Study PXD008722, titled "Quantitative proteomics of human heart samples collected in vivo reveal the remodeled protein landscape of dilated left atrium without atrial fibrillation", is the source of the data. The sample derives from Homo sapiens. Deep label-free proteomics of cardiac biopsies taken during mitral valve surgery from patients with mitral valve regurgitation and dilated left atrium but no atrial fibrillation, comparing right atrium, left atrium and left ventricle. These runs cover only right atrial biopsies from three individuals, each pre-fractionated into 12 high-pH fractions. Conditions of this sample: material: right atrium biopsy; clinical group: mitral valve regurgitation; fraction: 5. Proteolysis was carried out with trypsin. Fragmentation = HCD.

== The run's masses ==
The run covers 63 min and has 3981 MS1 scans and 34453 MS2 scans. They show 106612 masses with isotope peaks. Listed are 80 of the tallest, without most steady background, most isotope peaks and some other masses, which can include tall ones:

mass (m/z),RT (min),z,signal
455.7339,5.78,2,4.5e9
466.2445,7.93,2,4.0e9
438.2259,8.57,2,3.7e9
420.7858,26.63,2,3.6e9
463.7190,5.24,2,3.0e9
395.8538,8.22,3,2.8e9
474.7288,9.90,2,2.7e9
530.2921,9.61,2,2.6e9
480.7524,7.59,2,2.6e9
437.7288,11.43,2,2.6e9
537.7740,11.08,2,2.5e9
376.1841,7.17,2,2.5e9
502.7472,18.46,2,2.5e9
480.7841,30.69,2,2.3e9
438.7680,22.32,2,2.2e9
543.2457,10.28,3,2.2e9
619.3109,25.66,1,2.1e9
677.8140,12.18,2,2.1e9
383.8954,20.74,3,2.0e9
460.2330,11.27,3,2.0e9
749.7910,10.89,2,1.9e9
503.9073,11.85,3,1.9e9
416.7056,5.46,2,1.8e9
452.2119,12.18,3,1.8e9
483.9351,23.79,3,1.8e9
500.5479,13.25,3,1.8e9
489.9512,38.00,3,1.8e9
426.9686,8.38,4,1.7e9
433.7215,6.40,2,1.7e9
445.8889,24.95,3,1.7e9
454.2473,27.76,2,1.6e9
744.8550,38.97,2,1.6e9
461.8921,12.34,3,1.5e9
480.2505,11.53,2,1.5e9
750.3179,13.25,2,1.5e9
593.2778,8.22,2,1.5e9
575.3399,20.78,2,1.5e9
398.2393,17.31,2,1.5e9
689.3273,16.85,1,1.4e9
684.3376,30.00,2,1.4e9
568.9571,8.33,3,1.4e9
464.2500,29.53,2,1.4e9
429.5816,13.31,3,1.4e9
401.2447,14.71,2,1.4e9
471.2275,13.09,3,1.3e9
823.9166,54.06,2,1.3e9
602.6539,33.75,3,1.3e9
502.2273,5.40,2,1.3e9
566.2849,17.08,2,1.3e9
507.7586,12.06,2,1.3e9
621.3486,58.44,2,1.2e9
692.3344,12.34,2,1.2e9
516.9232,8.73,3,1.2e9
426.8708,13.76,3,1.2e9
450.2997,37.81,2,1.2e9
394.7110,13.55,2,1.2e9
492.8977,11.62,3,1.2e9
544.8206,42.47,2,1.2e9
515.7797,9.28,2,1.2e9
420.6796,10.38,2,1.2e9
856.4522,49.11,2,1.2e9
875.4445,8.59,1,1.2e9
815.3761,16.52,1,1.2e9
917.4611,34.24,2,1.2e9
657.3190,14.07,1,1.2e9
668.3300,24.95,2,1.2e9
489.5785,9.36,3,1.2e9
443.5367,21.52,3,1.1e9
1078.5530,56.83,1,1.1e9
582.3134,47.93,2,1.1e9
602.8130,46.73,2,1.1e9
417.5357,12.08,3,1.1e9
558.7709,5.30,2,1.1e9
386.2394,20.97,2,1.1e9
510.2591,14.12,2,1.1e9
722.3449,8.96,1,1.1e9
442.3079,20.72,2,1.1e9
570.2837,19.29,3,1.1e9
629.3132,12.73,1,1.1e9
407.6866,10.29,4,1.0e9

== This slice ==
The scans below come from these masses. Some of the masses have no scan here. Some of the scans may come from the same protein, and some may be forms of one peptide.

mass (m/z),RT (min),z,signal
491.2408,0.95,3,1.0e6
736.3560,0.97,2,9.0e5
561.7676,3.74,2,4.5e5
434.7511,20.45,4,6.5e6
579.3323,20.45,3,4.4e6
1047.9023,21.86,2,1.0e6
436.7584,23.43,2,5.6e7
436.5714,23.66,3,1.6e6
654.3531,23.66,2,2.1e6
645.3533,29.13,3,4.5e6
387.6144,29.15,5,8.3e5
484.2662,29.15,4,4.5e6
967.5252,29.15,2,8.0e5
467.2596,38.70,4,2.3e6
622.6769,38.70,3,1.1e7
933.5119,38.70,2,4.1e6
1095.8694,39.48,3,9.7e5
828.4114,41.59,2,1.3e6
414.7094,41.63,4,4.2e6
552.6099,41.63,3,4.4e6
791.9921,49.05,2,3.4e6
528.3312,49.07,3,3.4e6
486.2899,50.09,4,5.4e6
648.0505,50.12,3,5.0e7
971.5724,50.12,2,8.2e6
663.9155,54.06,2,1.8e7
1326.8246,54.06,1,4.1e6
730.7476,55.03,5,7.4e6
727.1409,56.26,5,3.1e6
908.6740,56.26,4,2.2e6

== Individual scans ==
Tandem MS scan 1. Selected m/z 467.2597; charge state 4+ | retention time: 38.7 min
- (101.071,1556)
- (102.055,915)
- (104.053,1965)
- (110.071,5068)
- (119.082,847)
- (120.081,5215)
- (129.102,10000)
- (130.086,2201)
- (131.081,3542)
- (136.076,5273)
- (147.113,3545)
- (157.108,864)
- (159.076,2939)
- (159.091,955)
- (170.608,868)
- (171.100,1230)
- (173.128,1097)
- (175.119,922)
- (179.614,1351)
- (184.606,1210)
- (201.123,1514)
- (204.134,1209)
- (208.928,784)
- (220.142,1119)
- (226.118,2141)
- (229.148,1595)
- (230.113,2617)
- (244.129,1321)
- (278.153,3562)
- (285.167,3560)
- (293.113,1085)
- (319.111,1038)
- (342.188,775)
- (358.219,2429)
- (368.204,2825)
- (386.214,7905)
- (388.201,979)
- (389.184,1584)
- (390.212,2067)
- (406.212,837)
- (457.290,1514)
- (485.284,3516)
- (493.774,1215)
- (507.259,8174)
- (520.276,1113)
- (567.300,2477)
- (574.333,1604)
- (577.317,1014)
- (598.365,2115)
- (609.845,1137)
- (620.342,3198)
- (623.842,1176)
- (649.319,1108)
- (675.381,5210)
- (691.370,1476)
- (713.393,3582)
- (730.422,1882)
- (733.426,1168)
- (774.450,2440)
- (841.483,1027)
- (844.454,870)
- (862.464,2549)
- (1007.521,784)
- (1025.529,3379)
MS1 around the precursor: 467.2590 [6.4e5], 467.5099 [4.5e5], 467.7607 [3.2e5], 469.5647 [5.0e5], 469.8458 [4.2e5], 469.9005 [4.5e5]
What it could be:
#1 RQTVLDKYELLTQMK	0.99
Source protein: Vacuolar protein sorting-associated protein 37A (VPS37A, Q8NEZ2)
Explained peaks:
101.07 → imm. Q
102.06 → imm. E
104.05 → imm. M
129.10 → y1-H2O
130.09 → y1-NH3
136.08 → imm. Y
147.11 → y1
173.13 → int. TV-CO
184.61 → b3-H2O^2+
201.12 → int. TV
230.11 → int. QT
244.13 → int. DK
278.15 → y2
285.17 → b2
293.11 → int. YE
358.22 → a3
368.20 → b3-H2O
386.21 → b3
388.20 → y3-H2O
389.18 → y3-NH3
406.21 → y3
457.29 → a4
485.28 → b4
493.77 → b8-H2O^2+
507.26 → y4
520.28 → int. LDKY
567.30 → b9^2+
577.32 → y9^2+
598.37 → b5
620.34 → y5
623.84 → b10^2+
691.37 → y11^2+
713.39 → b6
733.43 → y6
841.48 → b7
844.45 → y7-H2O
862.46 → y7
1007.52 → y8-H2O
1025.53 → y8

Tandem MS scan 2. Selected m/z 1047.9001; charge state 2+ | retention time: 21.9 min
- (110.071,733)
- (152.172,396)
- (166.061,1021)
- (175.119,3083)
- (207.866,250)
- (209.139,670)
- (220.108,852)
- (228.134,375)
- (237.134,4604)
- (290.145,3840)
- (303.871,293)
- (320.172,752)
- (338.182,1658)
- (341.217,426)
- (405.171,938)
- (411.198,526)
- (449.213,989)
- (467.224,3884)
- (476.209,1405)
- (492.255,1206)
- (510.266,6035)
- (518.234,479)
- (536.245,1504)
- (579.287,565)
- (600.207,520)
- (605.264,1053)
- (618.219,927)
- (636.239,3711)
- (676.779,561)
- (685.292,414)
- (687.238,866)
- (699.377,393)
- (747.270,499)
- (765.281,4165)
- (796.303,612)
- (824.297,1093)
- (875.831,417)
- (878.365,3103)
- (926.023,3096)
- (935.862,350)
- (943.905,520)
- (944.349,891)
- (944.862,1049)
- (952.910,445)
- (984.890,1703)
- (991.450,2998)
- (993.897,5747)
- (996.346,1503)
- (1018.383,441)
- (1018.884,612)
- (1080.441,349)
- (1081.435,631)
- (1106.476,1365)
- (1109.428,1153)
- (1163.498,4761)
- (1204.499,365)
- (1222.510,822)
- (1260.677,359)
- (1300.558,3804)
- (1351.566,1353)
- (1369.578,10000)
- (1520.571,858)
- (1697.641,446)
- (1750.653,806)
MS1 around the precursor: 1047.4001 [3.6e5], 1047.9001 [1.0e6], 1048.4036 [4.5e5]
What it could be: unidentified

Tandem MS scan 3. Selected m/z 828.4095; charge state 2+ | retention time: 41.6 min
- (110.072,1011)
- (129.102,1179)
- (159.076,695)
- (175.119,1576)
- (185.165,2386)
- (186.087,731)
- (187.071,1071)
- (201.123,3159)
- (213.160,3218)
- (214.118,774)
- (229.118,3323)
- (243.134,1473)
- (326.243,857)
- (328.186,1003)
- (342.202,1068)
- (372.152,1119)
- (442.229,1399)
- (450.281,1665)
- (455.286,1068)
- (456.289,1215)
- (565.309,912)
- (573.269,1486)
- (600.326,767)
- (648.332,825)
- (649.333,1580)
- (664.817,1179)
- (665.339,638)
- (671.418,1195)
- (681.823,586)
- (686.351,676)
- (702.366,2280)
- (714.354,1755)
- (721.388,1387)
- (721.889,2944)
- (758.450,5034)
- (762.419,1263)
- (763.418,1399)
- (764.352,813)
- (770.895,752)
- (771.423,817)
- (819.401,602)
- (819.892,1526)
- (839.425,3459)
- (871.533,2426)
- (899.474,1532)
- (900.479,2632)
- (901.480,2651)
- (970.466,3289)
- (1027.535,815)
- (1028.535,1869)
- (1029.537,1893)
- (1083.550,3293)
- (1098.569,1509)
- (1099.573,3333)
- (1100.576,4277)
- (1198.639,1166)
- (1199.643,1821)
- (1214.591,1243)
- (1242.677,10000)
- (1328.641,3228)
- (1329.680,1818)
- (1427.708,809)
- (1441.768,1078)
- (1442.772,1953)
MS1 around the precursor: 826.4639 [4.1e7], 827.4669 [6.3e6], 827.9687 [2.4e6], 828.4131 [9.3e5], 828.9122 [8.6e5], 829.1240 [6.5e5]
What it could be:
#1 DIVNMLMHHDRFK	0.99
Source protein: Glycogen phosphorylase, brain form (PYGB, P11216) (or a close relative)
Explained peaks:
110.07 → imm. H
129.10 → y1-H2O
201.12 → a2
229.12 → b2
328.19 → b3
442.23 → b4
450.28 → y3
565.31 → y4
573.27 → b5
664.82 → y10^2+
681.82 → b11^2+
686.35 → b6
702.37 → y5
714.35 → y11^2+
770.90 → y12^2+
819.40 → precursor-H2O^2+
819.89 → precursor-NH3^2+
839.43 → y6
970.47 → y7
1083.55 → y8
1214.59 → y9
1328.64 → y10
1427.71 → y11

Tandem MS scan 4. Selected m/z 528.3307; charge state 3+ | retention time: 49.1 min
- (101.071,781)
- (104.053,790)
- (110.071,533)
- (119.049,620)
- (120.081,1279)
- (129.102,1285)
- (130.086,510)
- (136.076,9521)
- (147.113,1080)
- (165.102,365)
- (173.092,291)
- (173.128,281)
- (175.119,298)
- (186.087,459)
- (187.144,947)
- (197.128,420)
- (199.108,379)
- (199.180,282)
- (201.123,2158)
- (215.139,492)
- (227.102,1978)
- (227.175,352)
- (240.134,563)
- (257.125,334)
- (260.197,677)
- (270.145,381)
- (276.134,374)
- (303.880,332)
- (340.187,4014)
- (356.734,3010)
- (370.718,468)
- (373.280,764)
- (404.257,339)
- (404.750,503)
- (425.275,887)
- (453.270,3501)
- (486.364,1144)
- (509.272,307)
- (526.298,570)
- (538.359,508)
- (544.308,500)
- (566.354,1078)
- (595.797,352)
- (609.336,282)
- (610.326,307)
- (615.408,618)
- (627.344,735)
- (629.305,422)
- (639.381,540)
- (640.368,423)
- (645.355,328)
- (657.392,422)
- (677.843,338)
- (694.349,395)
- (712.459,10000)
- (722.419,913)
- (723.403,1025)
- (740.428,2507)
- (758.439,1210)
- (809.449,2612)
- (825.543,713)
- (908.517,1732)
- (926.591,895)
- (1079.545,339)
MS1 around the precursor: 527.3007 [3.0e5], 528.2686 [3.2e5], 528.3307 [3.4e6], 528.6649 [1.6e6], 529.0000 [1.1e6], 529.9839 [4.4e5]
What it could be:
#1 QKSTVLTIPEIIIK	0.99
Source protein: Coagulation factor XIII A chain (F13A1, P00488)
Explained peaks:
101.07 → a1
120.08 → b2-H2O^2+
129.10 → y1-H2O
130.09 → y1-NH3
147.11 → y1
173.13 → int. TV-CO
187.14 → y3^2+
197.13 → int. LT-H2O
199.11 → int. PE-CO
199.18 → int. II-CO
201.12 → int. TV
215.14 → int. LT
227.10 → int. PE
227.18 → int. II
240.13 → b2-NH3
260.20 → y2
340.19 → int. IPE
356.73 → y6^2+
370.72 → b7-H2O^2+
373.28 → y3
425.28 → int. LTIP
453.27 → int. IPEI
486.36 → y4
526.30 → b5-H2O
544.31 → b5
566.35 → int. PEIII
615.41 → y5
639.38 → b6-H2O
640.37 → b6-NH3
657.39 → b6
712.46 → y6
740.43 → b7-H2O
758.44 → b7
825.54 → y7
926.59 → y8

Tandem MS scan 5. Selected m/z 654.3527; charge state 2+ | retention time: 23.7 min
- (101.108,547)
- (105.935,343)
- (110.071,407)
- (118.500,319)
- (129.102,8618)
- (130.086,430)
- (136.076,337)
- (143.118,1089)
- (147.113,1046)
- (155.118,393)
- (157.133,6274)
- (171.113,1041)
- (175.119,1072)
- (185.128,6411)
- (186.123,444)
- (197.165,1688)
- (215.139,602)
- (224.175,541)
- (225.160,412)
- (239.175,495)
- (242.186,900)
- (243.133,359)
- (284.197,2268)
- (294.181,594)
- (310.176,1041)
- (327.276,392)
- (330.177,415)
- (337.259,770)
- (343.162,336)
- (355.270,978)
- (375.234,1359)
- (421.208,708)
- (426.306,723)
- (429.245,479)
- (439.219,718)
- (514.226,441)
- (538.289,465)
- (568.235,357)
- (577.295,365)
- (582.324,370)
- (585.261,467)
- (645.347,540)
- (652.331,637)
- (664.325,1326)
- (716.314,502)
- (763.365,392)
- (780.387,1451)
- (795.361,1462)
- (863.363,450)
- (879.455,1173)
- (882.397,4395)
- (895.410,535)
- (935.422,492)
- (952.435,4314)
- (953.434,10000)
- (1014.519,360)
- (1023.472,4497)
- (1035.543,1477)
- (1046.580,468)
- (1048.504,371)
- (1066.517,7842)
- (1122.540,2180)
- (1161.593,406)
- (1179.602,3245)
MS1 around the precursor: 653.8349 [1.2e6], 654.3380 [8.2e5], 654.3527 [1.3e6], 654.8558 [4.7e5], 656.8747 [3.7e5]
What it could be:
#1 KLIASMSSDSLR	0.99
Source protein: Coagulation factor XIII A chain (F13A1, P00488)
Explained peaks:
101.11 → a1
175.12 → y1
224.18 → b2-H2O
225.16 → b2-NH3
242.19 → b2
327.28 → a3
337.26 → b3-H2O
355.27 → b3
375.23 → y3
426.31 → b4
577.30 → y5
645.35 → precursor-H2O^2+
664.33 → y6
795.36 → y7
882.40 → y8
935.42 → y9-H2O
953.43 → y9
1048.50 → y10-H2O
1066.52 → y10
1161.59 → y11-H2O
1179.60 → y11

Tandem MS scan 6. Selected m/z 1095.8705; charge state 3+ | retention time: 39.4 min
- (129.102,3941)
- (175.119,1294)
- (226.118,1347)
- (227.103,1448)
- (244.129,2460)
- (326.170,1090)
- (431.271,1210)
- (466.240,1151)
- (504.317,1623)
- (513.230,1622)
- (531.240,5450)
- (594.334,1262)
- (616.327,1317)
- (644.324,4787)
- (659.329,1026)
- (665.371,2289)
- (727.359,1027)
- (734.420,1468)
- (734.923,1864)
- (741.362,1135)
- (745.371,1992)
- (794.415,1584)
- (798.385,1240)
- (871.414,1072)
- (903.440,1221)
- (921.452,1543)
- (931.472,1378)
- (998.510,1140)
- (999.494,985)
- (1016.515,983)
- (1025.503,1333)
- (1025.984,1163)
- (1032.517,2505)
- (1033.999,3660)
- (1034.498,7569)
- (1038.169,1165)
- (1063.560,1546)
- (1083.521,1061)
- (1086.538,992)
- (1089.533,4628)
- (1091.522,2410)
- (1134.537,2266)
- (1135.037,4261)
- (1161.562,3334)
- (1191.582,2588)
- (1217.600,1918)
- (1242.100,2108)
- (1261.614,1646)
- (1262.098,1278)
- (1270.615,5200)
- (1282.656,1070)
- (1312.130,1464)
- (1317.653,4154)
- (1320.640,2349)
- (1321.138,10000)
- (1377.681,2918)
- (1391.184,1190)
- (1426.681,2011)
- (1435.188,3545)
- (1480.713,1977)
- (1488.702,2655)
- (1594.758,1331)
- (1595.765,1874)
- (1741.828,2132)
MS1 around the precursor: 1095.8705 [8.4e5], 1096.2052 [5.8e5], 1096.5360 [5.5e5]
What it could be:
#1 ATDKDITGTLSNPEVFNYGVETHEAYKQR via the M+2 peak	0.50
#2 ATDKDITGTLSN(deam)PEVFNYGVETHEAYKQR via the M+1 peak	0.45
A deamidated peptide is hard to tell from a heavier isotope of the unmodified one.
Source protein: Ribosyldihydronicotinamide dehydrogenase [quinone] (NQO2, P16083)
Explained peaks under the best match:
175.12 → y1
227.10 → int. PE
244.13 → int. DK
326.17 → int. PEV
431.27 → y3
466.24 → y7^2+
513.23 → b5-H2O
531.24 → b5
594.33 → y4
616.33 → a6
644.32 → b6
659.33 → y11^2+
665.37 → y5
727.36 → b7-H2O
745.37 → b7
794.42 → y6
871.41 → y14^2+
903.44 → b9
931.47 → y7
998.51 → b10-H2O
999.49 → b10-NH3
1016.52 → b10
1032.52 → y8
1034.00 → y17^2+
1034.50 → y17^2+ isotope
1086.54 → b11-NH3
1089.53 → precursor-NH3^3+
1134.54 → y19^2+
1135.04 → y19^2+ isotope
1161.56 → y9
1217.60 → b12
1312.13 → y23-NH3^2+
1317.65 → y11
1320.64 → y23^2+
1321.14 → y23^2+ isotope
1480.71 → y12
1594.76 → y13
1595.77 → y13 isotope
1741.83 → y14

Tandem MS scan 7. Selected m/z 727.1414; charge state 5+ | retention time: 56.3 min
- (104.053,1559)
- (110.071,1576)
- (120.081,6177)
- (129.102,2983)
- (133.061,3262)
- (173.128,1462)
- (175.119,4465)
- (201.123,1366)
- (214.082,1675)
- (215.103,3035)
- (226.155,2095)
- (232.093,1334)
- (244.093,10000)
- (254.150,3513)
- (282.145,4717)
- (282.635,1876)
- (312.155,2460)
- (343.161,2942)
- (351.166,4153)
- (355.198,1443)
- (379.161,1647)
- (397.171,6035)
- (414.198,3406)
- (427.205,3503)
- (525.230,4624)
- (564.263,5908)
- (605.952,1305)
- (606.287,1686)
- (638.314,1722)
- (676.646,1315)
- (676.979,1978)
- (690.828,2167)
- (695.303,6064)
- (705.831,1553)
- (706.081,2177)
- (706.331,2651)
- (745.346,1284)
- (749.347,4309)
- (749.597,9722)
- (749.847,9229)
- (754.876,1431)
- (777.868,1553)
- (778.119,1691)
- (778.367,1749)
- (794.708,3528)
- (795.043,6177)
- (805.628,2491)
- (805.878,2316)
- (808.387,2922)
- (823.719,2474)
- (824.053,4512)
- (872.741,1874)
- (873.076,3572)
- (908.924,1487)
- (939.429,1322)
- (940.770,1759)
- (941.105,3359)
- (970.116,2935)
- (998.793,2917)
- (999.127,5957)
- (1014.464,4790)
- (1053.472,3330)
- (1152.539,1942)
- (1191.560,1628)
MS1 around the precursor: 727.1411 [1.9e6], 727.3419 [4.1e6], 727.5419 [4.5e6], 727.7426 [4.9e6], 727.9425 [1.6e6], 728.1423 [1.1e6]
What it could be:
#1 (pyro)-QAVDQISSGFFSPKEPDC(cam)FKDIVNMLMHHDR	0.99
Source protein: Glycogen phosphorylase, brain form (PYGB, P11216)
Explained peaks:
104.05 → imm. M
110.07 → imm. H
120.08 → imm. F
173.13 → int. IS-CO
175.12 → y1
201.12 → int. IS
214.08 → int. SSG-H2O
215.10 → int. VD
226.16 → int. PK
232.09 → int. SSG
244.09 → int. DQ
254.15 → a3
282.15 → b3
282.64 → y4^2+
343.16 → int. VDQ
355.20 → int. PKE
379.16 → b4-H2O
397.17 → b4
414.20 → int. AVDQ
427.21 → y3
525.23 → b5
564.26 → y4
605.95 → y14^3+
606.29 → y14^3+ isotope
638.31 → b6
676.65 → y16^3+
676.98 → y16^3+ isotope
690.83 → y11^2+
695.30 → y5
754.88 → y12^2+
794.71 → y19^3+
795.04 → y19^3+ isotope
808.39 → y6
823.72 → y20^3+
824.05 → y20^3+ isotope
872.74 → y21^3+
873.08 → y21^3+ isotope
908.92 → b17^2+
939.43 → y7
940.77 → y23^3+
941.11 → y23^3+ isotope
998.79 → y25^3+
999.13 → y25^3+ isotope
1014.46 → y16^2+
1053.47 → y8
1152.54 → y9
1191.56 → y19^2+

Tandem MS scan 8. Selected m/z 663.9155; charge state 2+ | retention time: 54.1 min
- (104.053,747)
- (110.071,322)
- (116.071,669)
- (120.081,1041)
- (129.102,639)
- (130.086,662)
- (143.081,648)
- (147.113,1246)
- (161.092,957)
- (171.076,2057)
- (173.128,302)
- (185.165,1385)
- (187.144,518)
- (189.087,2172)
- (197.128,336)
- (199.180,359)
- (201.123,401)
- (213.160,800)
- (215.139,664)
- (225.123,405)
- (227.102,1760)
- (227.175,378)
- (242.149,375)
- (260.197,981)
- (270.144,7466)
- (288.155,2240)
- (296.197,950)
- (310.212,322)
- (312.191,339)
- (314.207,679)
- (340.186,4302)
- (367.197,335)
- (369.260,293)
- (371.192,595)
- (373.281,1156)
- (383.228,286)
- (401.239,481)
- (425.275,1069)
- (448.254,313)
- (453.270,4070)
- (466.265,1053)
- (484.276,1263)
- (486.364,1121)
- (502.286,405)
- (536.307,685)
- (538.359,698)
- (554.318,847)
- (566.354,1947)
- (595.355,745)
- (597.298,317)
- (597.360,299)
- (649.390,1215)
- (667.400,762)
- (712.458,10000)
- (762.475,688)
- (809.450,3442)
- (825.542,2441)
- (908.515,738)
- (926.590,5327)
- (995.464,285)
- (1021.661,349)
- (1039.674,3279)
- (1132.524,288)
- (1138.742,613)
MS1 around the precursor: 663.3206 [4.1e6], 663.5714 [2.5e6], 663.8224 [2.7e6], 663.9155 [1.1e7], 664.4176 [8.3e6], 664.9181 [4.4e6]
Against scan 4, this peptide measures about 256.15 Da lighter. The peaks in common include that scan's y1, y2, y3, y4, y6, y7 and y8. Moved by the same mass: that scan's b5 to 288.16 (b3 here), b6 to 401.24 (b4 here), b7 to 502.29 (b5 here).
What it could be:
#1 STVLTIPEIIIK	0.99
Source protein: Coagulation factor XIII A chain (F13A1, P00488)
Explained peaks:
129.10 → y1-H2O
130.09 → y1-NH3
147.11 → y1
161.09 → a2
171.08 → b2-H2O
173.13 → int. TV-CO
187.14 → int. LT-CO
189.09 → b2
197.13 → int. LT-H2O
199.18 → int. II-CO
201.12 → int. TV
215.14 → int. LT
227.10 → int. PE
227.18 → int. II
260.20 → y2
270.14 → b3-H2O
288.16 → b3
296.20 → int. TVL-H2O
312.19 → int. TIP
314.21 → int. TVL
340.19 → int. IPE
373.28 → y3
383.23 → b4-H2O
401.24 → b4
425.28 → int. LTIP
453.27 → int. IPEI
484.28 → b5-H2O
486.36 → y4
502.29 → b5
566.35 → int. PEIII
597.36 → b6-H2O
712.46 → y6
825.54 → y7
926.59 → y8
1021.66 → y9-H2O
1039.67 → y9
1138.74 → y10
Apparently also in the isolation window: LVRPEVDVMC(cam)TAFHDNEETFLK (4+), giving b2 213.16, b3 369.26, b5 595.36, b7 809.45, b8 908.52, y8 995.46, y9 1132.52

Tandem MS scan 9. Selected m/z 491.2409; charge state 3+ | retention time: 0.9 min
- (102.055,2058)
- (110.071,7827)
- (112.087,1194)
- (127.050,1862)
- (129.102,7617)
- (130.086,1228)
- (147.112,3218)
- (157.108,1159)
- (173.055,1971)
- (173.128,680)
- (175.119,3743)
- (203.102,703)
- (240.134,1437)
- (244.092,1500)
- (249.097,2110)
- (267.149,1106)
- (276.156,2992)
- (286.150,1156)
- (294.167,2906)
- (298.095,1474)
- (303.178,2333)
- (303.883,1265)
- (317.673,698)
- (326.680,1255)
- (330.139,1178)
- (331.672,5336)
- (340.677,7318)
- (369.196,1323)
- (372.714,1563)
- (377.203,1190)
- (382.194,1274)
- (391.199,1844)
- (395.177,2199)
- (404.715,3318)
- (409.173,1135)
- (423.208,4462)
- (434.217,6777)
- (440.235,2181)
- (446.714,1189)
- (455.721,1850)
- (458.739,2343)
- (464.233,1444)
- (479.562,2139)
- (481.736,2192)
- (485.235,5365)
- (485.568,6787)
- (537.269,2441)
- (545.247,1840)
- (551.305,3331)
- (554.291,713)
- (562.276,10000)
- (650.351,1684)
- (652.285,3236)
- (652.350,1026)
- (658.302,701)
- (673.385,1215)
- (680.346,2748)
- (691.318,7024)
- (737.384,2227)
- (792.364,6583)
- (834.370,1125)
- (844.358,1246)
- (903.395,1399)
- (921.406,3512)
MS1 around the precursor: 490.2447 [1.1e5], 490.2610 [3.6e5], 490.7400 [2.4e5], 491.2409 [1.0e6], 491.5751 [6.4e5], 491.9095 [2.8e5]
What it could be:
#1 RHEKETEQMQR	0.99
Source protein: STE20-like serine/threonine-protein kinase (SLK, Q9H2G2)
Explained peaks:
102.06 → imm. E
110.07 → imm. H
112.09 → imm. R-NH3
157.11 → y1-H2O
175.12 → y1
203.10 → b3-H2O^2+
267.15 → b4-H2O^2+
276.16 → b4^2+
286.15 → y2-NH3
294.17 → b2
303.18 → y2
331.67 → b5-H2O^2+
340.68 → b5^2+
382.19 → b6-H2O^2+
391.20 → b6^2+
423.21 → b3
434.22 → y3
446.71 → b7-H2O^2+
455.72 → b7^2+
485.24 → precursor-H2O^3+
485.57 → precursor-NH3^3+
545.25 → y4-NH3
551.31 → b4
562.28 → y4
652.35 → a5
658.30 → y10^2+
680.35 → b5
691.32 → y5
792.36 → y6
903.40 → y7-H2O
921.41 → y7

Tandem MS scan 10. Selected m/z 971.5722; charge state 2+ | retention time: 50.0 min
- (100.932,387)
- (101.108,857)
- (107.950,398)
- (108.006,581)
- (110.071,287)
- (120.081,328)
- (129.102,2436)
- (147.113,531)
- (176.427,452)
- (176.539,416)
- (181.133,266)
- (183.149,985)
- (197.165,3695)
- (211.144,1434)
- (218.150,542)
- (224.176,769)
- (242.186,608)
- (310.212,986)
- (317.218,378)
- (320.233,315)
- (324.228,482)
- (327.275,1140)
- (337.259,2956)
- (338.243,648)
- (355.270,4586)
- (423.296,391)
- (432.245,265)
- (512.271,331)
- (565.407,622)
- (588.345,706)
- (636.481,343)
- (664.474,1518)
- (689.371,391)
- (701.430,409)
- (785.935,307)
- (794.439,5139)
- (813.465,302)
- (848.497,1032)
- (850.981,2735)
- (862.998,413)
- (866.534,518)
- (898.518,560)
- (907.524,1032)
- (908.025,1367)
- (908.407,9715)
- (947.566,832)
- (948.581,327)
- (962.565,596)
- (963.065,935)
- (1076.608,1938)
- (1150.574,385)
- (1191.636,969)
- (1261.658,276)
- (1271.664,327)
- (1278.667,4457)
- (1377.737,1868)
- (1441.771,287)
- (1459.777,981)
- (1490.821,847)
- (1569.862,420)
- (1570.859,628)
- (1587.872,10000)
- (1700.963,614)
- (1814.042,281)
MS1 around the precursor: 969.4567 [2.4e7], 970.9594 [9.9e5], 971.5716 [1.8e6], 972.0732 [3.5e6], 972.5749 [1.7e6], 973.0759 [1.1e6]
What it could be:
#1 KLLPLVSDEVFIRDVAK	0.99
Source protein: Glycogen phosphorylase, brain form (PYGB, P11216)
Explained peaks:
101.11 → a1
120.08 → imm. F
129.10 → y1-H2O
147.11 → y1
183.15 → int. LP-CO
211.14 → int. LP
218.15 → y2
224.18 → b2-H2O
242.19 → b2
310.21 → int. PLV
317.22 → y3
324.23 → int. LLP
327.28 → a3
337.26 → b3-H2O
338.24 → b3-NH3
355.27 → b3
423.30 → int. LPLV
432.25 → y4
512.27 → int. PLVSD
565.41 → b5
588.35 → y5
636.48 → a6
664.47 → b6
689.37 → y12^2+
701.43 → y6
794.44 → y14^2+
813.47 → b14^2+
848.50 → y7
850.98 → y15^2+
863.00 → b15^2+
866.53 → b8
898.52 → b16^2+
907.52 → y16^2+
908.03 → y16^2+ isotope
947.57 → y8
962.57 → precursor-H2O^2+
963.07 → precursor-NH3^2+
1076.61 → y9
1191.64 → y10
1278.67 → y11
1377.74 → y12
1490.82 → y13
1569.86 → y14-H2O
1570.86 → y14-NH3
1587.87 → y14
1700.96 → y15
1814.04 → y16

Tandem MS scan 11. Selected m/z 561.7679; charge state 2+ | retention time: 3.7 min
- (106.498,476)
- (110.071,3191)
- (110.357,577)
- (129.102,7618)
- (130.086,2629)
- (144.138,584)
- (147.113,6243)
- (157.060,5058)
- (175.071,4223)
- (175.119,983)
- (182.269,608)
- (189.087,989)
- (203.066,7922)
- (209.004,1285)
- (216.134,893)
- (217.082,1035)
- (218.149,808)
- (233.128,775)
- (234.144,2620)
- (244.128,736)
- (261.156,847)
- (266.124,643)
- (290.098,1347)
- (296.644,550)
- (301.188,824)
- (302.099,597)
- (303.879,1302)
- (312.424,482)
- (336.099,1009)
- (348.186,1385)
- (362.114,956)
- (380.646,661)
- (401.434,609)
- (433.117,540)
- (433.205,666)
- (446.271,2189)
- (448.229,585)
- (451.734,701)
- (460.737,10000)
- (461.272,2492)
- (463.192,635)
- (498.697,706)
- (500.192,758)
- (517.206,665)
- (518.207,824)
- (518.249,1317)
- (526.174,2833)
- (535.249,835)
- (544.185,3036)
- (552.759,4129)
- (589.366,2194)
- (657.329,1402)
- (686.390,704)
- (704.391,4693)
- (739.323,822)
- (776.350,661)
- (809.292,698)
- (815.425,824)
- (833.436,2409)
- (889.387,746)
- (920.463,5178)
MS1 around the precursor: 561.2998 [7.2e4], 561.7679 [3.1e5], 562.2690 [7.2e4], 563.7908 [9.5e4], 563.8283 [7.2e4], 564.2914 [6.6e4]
What it could be:
#1 SN(deam)SEDKLNSK	0.99
Source protein: STE20-like serine/threonine-protein kinase (SLK, Q9H2G2)
Explained peaks:
129.10 → y1-H2O
130.09 → y1-NH3
147.11 → y1
175.07 → a2
189.09 → int. SE-CO
203.07 → b2
216.13 → y2-H2O
217.08 → int. SE
234.14 → y2
244.13 → int. DK
290.10 → b3
348.19 → y3
451.73 → y8-H2O^2+
460.74 → y8^2+
461.27 → y4
518.25 → y9^2+
552.76 → precursor-H2O^2+
589.37 → y5
704.39 → y6
815.43 → y7-H2O
833.44 → y7
889.39 → b8
920.46 → y8

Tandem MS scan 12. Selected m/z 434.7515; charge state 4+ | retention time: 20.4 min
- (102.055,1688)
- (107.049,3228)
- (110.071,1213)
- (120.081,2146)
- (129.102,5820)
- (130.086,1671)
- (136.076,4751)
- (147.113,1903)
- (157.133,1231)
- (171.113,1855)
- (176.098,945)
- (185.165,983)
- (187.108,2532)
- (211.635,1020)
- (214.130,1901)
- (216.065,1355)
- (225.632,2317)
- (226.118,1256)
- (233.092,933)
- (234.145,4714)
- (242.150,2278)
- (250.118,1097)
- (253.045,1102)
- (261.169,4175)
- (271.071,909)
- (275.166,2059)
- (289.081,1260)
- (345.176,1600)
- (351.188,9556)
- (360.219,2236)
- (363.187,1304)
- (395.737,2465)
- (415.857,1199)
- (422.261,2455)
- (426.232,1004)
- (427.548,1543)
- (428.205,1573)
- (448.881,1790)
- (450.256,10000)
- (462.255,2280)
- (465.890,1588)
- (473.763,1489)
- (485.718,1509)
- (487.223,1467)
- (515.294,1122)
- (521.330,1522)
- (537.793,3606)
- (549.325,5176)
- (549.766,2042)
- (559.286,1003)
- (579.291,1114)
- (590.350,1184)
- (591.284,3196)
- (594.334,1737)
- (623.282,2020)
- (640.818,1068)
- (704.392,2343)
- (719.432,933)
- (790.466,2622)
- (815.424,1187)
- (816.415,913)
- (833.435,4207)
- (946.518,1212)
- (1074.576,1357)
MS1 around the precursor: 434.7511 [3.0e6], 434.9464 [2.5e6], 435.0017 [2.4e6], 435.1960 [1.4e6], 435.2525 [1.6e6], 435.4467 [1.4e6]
What it could be:
#1 GRHVVLGAIENKVESK	0.99
Source protein: N-alpha-acetyltransferase 10 (NAA10, P41227)
Explained peaks:
102.06 → imm. E
110.07 → imm. H
129.10 → y1-H2O
130.09 → y1-NH3
147.11 → y1
171.11 → int. LG
176.10 → b3^2+
214.13 → b2
225.63 → b4^2+
234.15 → y2
242.15 → int. LGA
275.17 → b5^2+
345.18 → y3-H2O
351.19 → b3
360.22 → b7^2+
363.19 → y3
395.74 → b8^2+
422.26 → a4
450.26 → b4
462.26 → y4
473.76 → y8^2+
521.33 → a5
537.79 → y10^2+
549.33 → b5
590.35 → y5
594.33 → y11^2+
704.39 → y6
719.43 → b7
790.47 → b8
815.42 → y7-H2O
816.42 → y7-NH3
833.44 → y7
946.52 → y8
1074.58 → y10

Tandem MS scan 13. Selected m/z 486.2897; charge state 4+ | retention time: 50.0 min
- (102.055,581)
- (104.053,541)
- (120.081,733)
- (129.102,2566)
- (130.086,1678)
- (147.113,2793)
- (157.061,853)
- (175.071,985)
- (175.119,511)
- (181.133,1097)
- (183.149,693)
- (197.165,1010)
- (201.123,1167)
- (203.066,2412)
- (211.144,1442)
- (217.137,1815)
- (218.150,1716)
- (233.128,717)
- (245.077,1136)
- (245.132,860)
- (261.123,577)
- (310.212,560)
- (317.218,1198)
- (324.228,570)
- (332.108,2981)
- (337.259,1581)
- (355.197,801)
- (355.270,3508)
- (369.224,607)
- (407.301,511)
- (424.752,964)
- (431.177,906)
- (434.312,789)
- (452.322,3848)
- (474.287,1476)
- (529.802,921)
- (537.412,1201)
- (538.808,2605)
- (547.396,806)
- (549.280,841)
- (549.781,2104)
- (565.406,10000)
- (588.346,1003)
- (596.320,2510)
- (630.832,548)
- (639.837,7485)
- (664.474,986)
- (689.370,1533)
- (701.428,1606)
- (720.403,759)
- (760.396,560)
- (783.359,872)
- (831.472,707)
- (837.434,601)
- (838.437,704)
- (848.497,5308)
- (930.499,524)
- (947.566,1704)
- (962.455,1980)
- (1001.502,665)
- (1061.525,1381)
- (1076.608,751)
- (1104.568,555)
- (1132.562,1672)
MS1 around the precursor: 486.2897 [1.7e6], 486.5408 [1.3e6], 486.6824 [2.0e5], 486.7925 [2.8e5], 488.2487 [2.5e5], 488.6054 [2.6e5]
The same neutral mass as scan 10, at another charge and at about the same time. Recurring here: scan 10's y2, y3, y5, y6, y7, y8, y9 and y12^2+.
What it could be:
#1 KLLPLVSDEVFIRDVAK	0.99
Source protein: Glycogen phosphorylase, brain form (PYGB, P11216)
Explained peaks:
102.06 → imm. E
120.08 → imm. F
129.10 → y1-H2O
130.09 → y1-NH3
147.11 → y1
175.07 → int. SD-CO
183.15 → int. LP-CO
201.12 → y2-NH3
203.07 → int. SD
211.14 → int. LP
218.15 → y2
245.08 → int. DE
310.21 → int. PLV
317.22 → y3
324.23 → b6-NH3^2+
332.11 → int. SDE
337.26 → b3-H2O
355.27 → b3
424.75 → y7^2+
431.18 → int. VSDE
434.31 → b4-H2O
452.32 → b4
474.29 → y8^2+
529.80 → y9-H2O^2+
537.41 → a5
538.81 → y9^2+
547.40 → b5-H2O
565.41 → b5
588.35 → y5
596.32 → y10^2+
630.83 → y11-H2O^2+
639.84 → y11^2+
664.47 → b6
689.37 → y12^2+
701.43 → y6
831.47 → y7-NH3
848.50 → y7
947.57 → y8
1076.61 → y9

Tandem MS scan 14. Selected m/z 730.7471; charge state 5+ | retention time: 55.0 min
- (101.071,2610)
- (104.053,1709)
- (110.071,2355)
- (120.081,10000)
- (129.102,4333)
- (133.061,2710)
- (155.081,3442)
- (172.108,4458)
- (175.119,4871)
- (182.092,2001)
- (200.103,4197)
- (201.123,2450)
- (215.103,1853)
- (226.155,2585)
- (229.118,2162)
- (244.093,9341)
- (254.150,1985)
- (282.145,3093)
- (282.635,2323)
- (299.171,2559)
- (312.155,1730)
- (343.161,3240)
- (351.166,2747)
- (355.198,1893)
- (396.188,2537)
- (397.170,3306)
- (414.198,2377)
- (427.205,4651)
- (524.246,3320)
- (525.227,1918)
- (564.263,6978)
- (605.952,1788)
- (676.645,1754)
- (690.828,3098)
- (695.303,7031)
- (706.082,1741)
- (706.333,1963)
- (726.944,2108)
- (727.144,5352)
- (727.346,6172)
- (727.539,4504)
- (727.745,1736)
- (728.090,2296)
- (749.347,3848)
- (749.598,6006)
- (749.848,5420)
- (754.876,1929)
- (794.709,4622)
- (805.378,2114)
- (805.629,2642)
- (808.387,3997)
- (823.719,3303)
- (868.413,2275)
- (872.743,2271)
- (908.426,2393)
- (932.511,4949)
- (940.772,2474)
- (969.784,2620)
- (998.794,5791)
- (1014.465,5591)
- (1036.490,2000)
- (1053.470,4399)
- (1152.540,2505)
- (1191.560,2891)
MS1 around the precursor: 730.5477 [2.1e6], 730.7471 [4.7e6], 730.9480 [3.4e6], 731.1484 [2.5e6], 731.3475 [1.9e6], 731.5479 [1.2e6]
What it could be:
#1 QAVDQISSGFFSPKEPDC(cam)FKDIVNMLMHHDR via the M+1 peak	0.99
Source protein: Glycogen phosphorylase, brain form (PYGB, P11216)
Explained peaks:
101.07 → a1
104.05 → imm. M
110.07 → imm. H
120.08 → imm. F
172.11 → a2
175.12 → y1
182.09 → b2-H2O
200.10 → b2
201.12 → int. IS
215.10 → int. VD
226.16 → int. PK
229.12 → int. DI
244.09 → int. DQ
282.15 → b3-NH3
282.64 → y4^2+
299.17 → b3
343.16 → int. VDQ
355.20 → int. PKE
396.19 → b4-H2O
397.17 → b4-NH3
414.20 → b4
427.21 → y3
524.25 → b5-H2O
525.23 → b5-NH3
564.26 → y4
605.95 → y14^3+
676.65 → y16^3+
690.83 → y11^2+
695.30 → y5
726.94 → precursor-H2O^5+
727.14 → precursor-NH3^5+
727.35 → precursor-NH3^5+ isotope
754.88 → y12^2+
794.71 → y19^3+
808.39 → y6
823.72 → y20^3+
868.41 → b9-H2O
872.74 → y21^3+
908.43 → y14^2+
940.77 → y23^3+
969.78 → y24^3+
998.79 → y25^3+
1014.47 → y16^2+
1036.49 → y26^3+
1053.47 → y8
1152.54 → y9
1191.56 → y19^2+

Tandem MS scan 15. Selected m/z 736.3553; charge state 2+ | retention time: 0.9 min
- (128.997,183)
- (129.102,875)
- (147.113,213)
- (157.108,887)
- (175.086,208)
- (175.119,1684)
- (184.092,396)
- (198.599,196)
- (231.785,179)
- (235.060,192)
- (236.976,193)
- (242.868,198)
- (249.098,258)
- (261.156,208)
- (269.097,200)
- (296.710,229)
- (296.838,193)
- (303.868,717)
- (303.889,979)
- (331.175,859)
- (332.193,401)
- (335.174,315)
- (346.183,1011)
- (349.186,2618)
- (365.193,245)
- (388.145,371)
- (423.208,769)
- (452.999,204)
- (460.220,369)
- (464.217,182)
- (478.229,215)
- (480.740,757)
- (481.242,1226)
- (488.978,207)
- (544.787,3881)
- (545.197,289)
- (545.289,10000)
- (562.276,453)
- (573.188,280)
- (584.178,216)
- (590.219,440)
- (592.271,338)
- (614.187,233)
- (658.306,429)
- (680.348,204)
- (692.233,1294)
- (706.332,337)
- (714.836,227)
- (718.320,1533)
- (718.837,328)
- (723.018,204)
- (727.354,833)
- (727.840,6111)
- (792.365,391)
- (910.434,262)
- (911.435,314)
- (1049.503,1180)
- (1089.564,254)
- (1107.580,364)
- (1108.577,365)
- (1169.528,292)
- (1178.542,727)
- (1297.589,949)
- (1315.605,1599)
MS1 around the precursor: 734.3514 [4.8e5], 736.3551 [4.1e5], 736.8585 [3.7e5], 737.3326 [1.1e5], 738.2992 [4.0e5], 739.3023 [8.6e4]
The same neutral mass as scan 9, in a different charge state and at about the same time. Shared peaks include that scan's b3, b5, y1, y4, y6 and y10^2+.
What it could be:
#1 RHEKETEQMQR	0.99
Source protein: STE20-like serine/threonine-protein kinase (SLK, Q9H2G2)
Explained peaks:
157.11 → y1-H2O
175.12 → y1
423.21 → b3
562.28 → y4
658.31 → y10^2+
680.35 → b5
727.35 → precursor-H2O^2+
727.84 → precursor-NH3^2+
792.37 → y6
910.43 → b7
1049.50 → y8
1169.53 → b9
1178.54 → y9
1297.59 → b10
1315.61 → y10

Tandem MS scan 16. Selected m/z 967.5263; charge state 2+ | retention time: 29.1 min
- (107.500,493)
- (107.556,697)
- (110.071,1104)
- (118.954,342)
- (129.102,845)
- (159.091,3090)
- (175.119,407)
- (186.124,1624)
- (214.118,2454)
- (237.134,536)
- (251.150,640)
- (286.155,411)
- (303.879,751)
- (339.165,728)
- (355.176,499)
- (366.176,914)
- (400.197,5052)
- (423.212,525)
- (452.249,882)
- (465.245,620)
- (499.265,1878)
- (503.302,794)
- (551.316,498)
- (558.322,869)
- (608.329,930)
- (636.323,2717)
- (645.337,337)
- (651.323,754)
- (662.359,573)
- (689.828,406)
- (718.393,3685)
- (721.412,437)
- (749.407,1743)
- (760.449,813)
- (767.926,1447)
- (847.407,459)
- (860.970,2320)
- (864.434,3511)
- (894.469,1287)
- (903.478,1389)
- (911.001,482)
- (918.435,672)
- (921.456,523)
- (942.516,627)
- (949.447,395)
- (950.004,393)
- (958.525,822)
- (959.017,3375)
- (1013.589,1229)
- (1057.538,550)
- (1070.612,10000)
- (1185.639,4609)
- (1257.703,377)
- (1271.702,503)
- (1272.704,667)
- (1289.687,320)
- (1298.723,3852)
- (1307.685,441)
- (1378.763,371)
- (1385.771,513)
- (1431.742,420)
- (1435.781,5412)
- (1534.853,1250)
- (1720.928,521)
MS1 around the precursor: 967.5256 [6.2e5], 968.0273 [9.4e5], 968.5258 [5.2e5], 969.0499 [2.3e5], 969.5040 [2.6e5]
What it could be:
#1 NVWVHLDGPGVTRPMKK	0.99
Source protein: Coagulation factor XIII A chain (F13A1, P00488)
Explained peaks:
110.07 → imm. H
129.10 → y1-H2O
159.09 → imm. W
186.12 → a2
214.12 → b2
237.13 → int. VH
251.15 → int. HL
286.16 → int. VW
366.18 → int. HLD
400.20 → b3
423.21 → int. WVH
465.25 → int. VHLD
499.27 → b4
503.30 → y4
608.33 → a5
636.32 → b5
718.39 → y13^2+
721.41 → a6
749.41 → b6
760.45 → y6
767.93 → y14^2+
847.41 → b7-NH3
860.97 → y15^2+
864.43 → b7
894.47 → b16^2+
921.46 → b8
958.53 → precursor-H2O^2+
959.02 → precursor-NH3^2+
1013.59 → y9
1070.61 → y10
1185.64 → y11
1298.72 → y12
1431.74 → b13
1435.78 → y13
1534.85 → y14
1720.93 → y15

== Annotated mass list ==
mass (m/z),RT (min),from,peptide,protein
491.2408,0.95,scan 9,RHEKETEQMQR,SLK
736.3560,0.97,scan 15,RHEKETEQMQR,SLK
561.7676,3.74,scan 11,SN(deam)SEDKLNSK,SLK
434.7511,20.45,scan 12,GRHVVLGAIENKVESK,NAA10
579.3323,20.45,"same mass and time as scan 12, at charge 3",GRHVVLGAIENKVESK,NAA10
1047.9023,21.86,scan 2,unknown,-
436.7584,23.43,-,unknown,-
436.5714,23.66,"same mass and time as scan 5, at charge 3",KLIASMSSDSLR,F13A1
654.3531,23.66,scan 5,KLIASMSSDSLR,F13A1
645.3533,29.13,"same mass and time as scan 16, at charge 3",NVWVHLDGPGVTRPMKK,F13A1
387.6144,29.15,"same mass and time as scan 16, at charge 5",NVWVHLDGPGVTRPMKK,F13A1
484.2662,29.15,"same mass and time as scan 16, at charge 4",NVWVHLDGPGVTRPMKK,F13A1
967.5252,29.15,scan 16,NVWVHLDGPGVTRPMKK,F13A1
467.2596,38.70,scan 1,RQTVLDKYELLTQMK,VPS37A
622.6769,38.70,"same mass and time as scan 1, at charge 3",RQTVLDKYELLTQMK,VPS37A
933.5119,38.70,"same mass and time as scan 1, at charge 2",RQTVLDKYELLTQMK,VPS37A
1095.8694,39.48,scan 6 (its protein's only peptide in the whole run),ATDKDITGTLSNPEVFNYGVETHEAYKQR via the M+2 peak (uncertain),NQO2 (rests on one peptide)
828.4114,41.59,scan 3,DIVNMLMHHDRFK,PYGB (or a close relative)
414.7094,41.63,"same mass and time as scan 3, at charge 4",DIVNMLMHHDRFK,PYGB (or a close relative)
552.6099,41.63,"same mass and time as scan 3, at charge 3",DIVNMLMHHDRFK,PYGB (or a close relative)
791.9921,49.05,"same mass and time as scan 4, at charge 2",QKSTVLTIPEIIIK,F13A1
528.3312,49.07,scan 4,QKSTVLTIPEIIIK,F13A1
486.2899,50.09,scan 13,KLLPLVSDEVFIRDVAK,PYGB
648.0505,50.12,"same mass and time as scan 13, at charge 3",KLLPLVSDEVFIRDVAK,PYGB
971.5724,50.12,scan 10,KLLPLVSDEVFIRDVAK,PYGB
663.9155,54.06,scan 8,STVLTIPEIIIK,F13A1
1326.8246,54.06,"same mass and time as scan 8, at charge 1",STVLTIPEIIIK,F13A1
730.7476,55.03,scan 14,QAVDQISSGFFSPKEPDC(cam)FKDIVNMLMHHDR via the M+1 peak,PYGB
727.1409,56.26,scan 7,(pyro)-QAVDQISSGFFSPKEPDC(cam)FKDIVNMLMHHDR,PYGB
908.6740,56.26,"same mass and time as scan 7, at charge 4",(pyro)-QAVDQISSGFFSPKEPDC(cam)FKDIVNMLMHHDR,PYGB

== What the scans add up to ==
- Scans 3, 7, 10, 13 and 14: 3 peptides of Glycogen phosphorylase, brain form (PYGB, P11216). These scans cover residues 521-537 and 741-773 of its 843 residues. 1 of the peptides could also come from a close relative.
- Scans 4, 5, 8 and 16: 4 peptides of Coagulation factor XIII A chain (F13A1, P00488). These scans cover residues 623-636, 663-679 and 705-716 of its 732 residues.
- Scans 9, 11 and 15: 2 peptides of STE20-like serine/threonine-protein kinase (SLK, Q9H2G2). These scans cover residues 370-379 and 1041-1051 of its 1235 residues.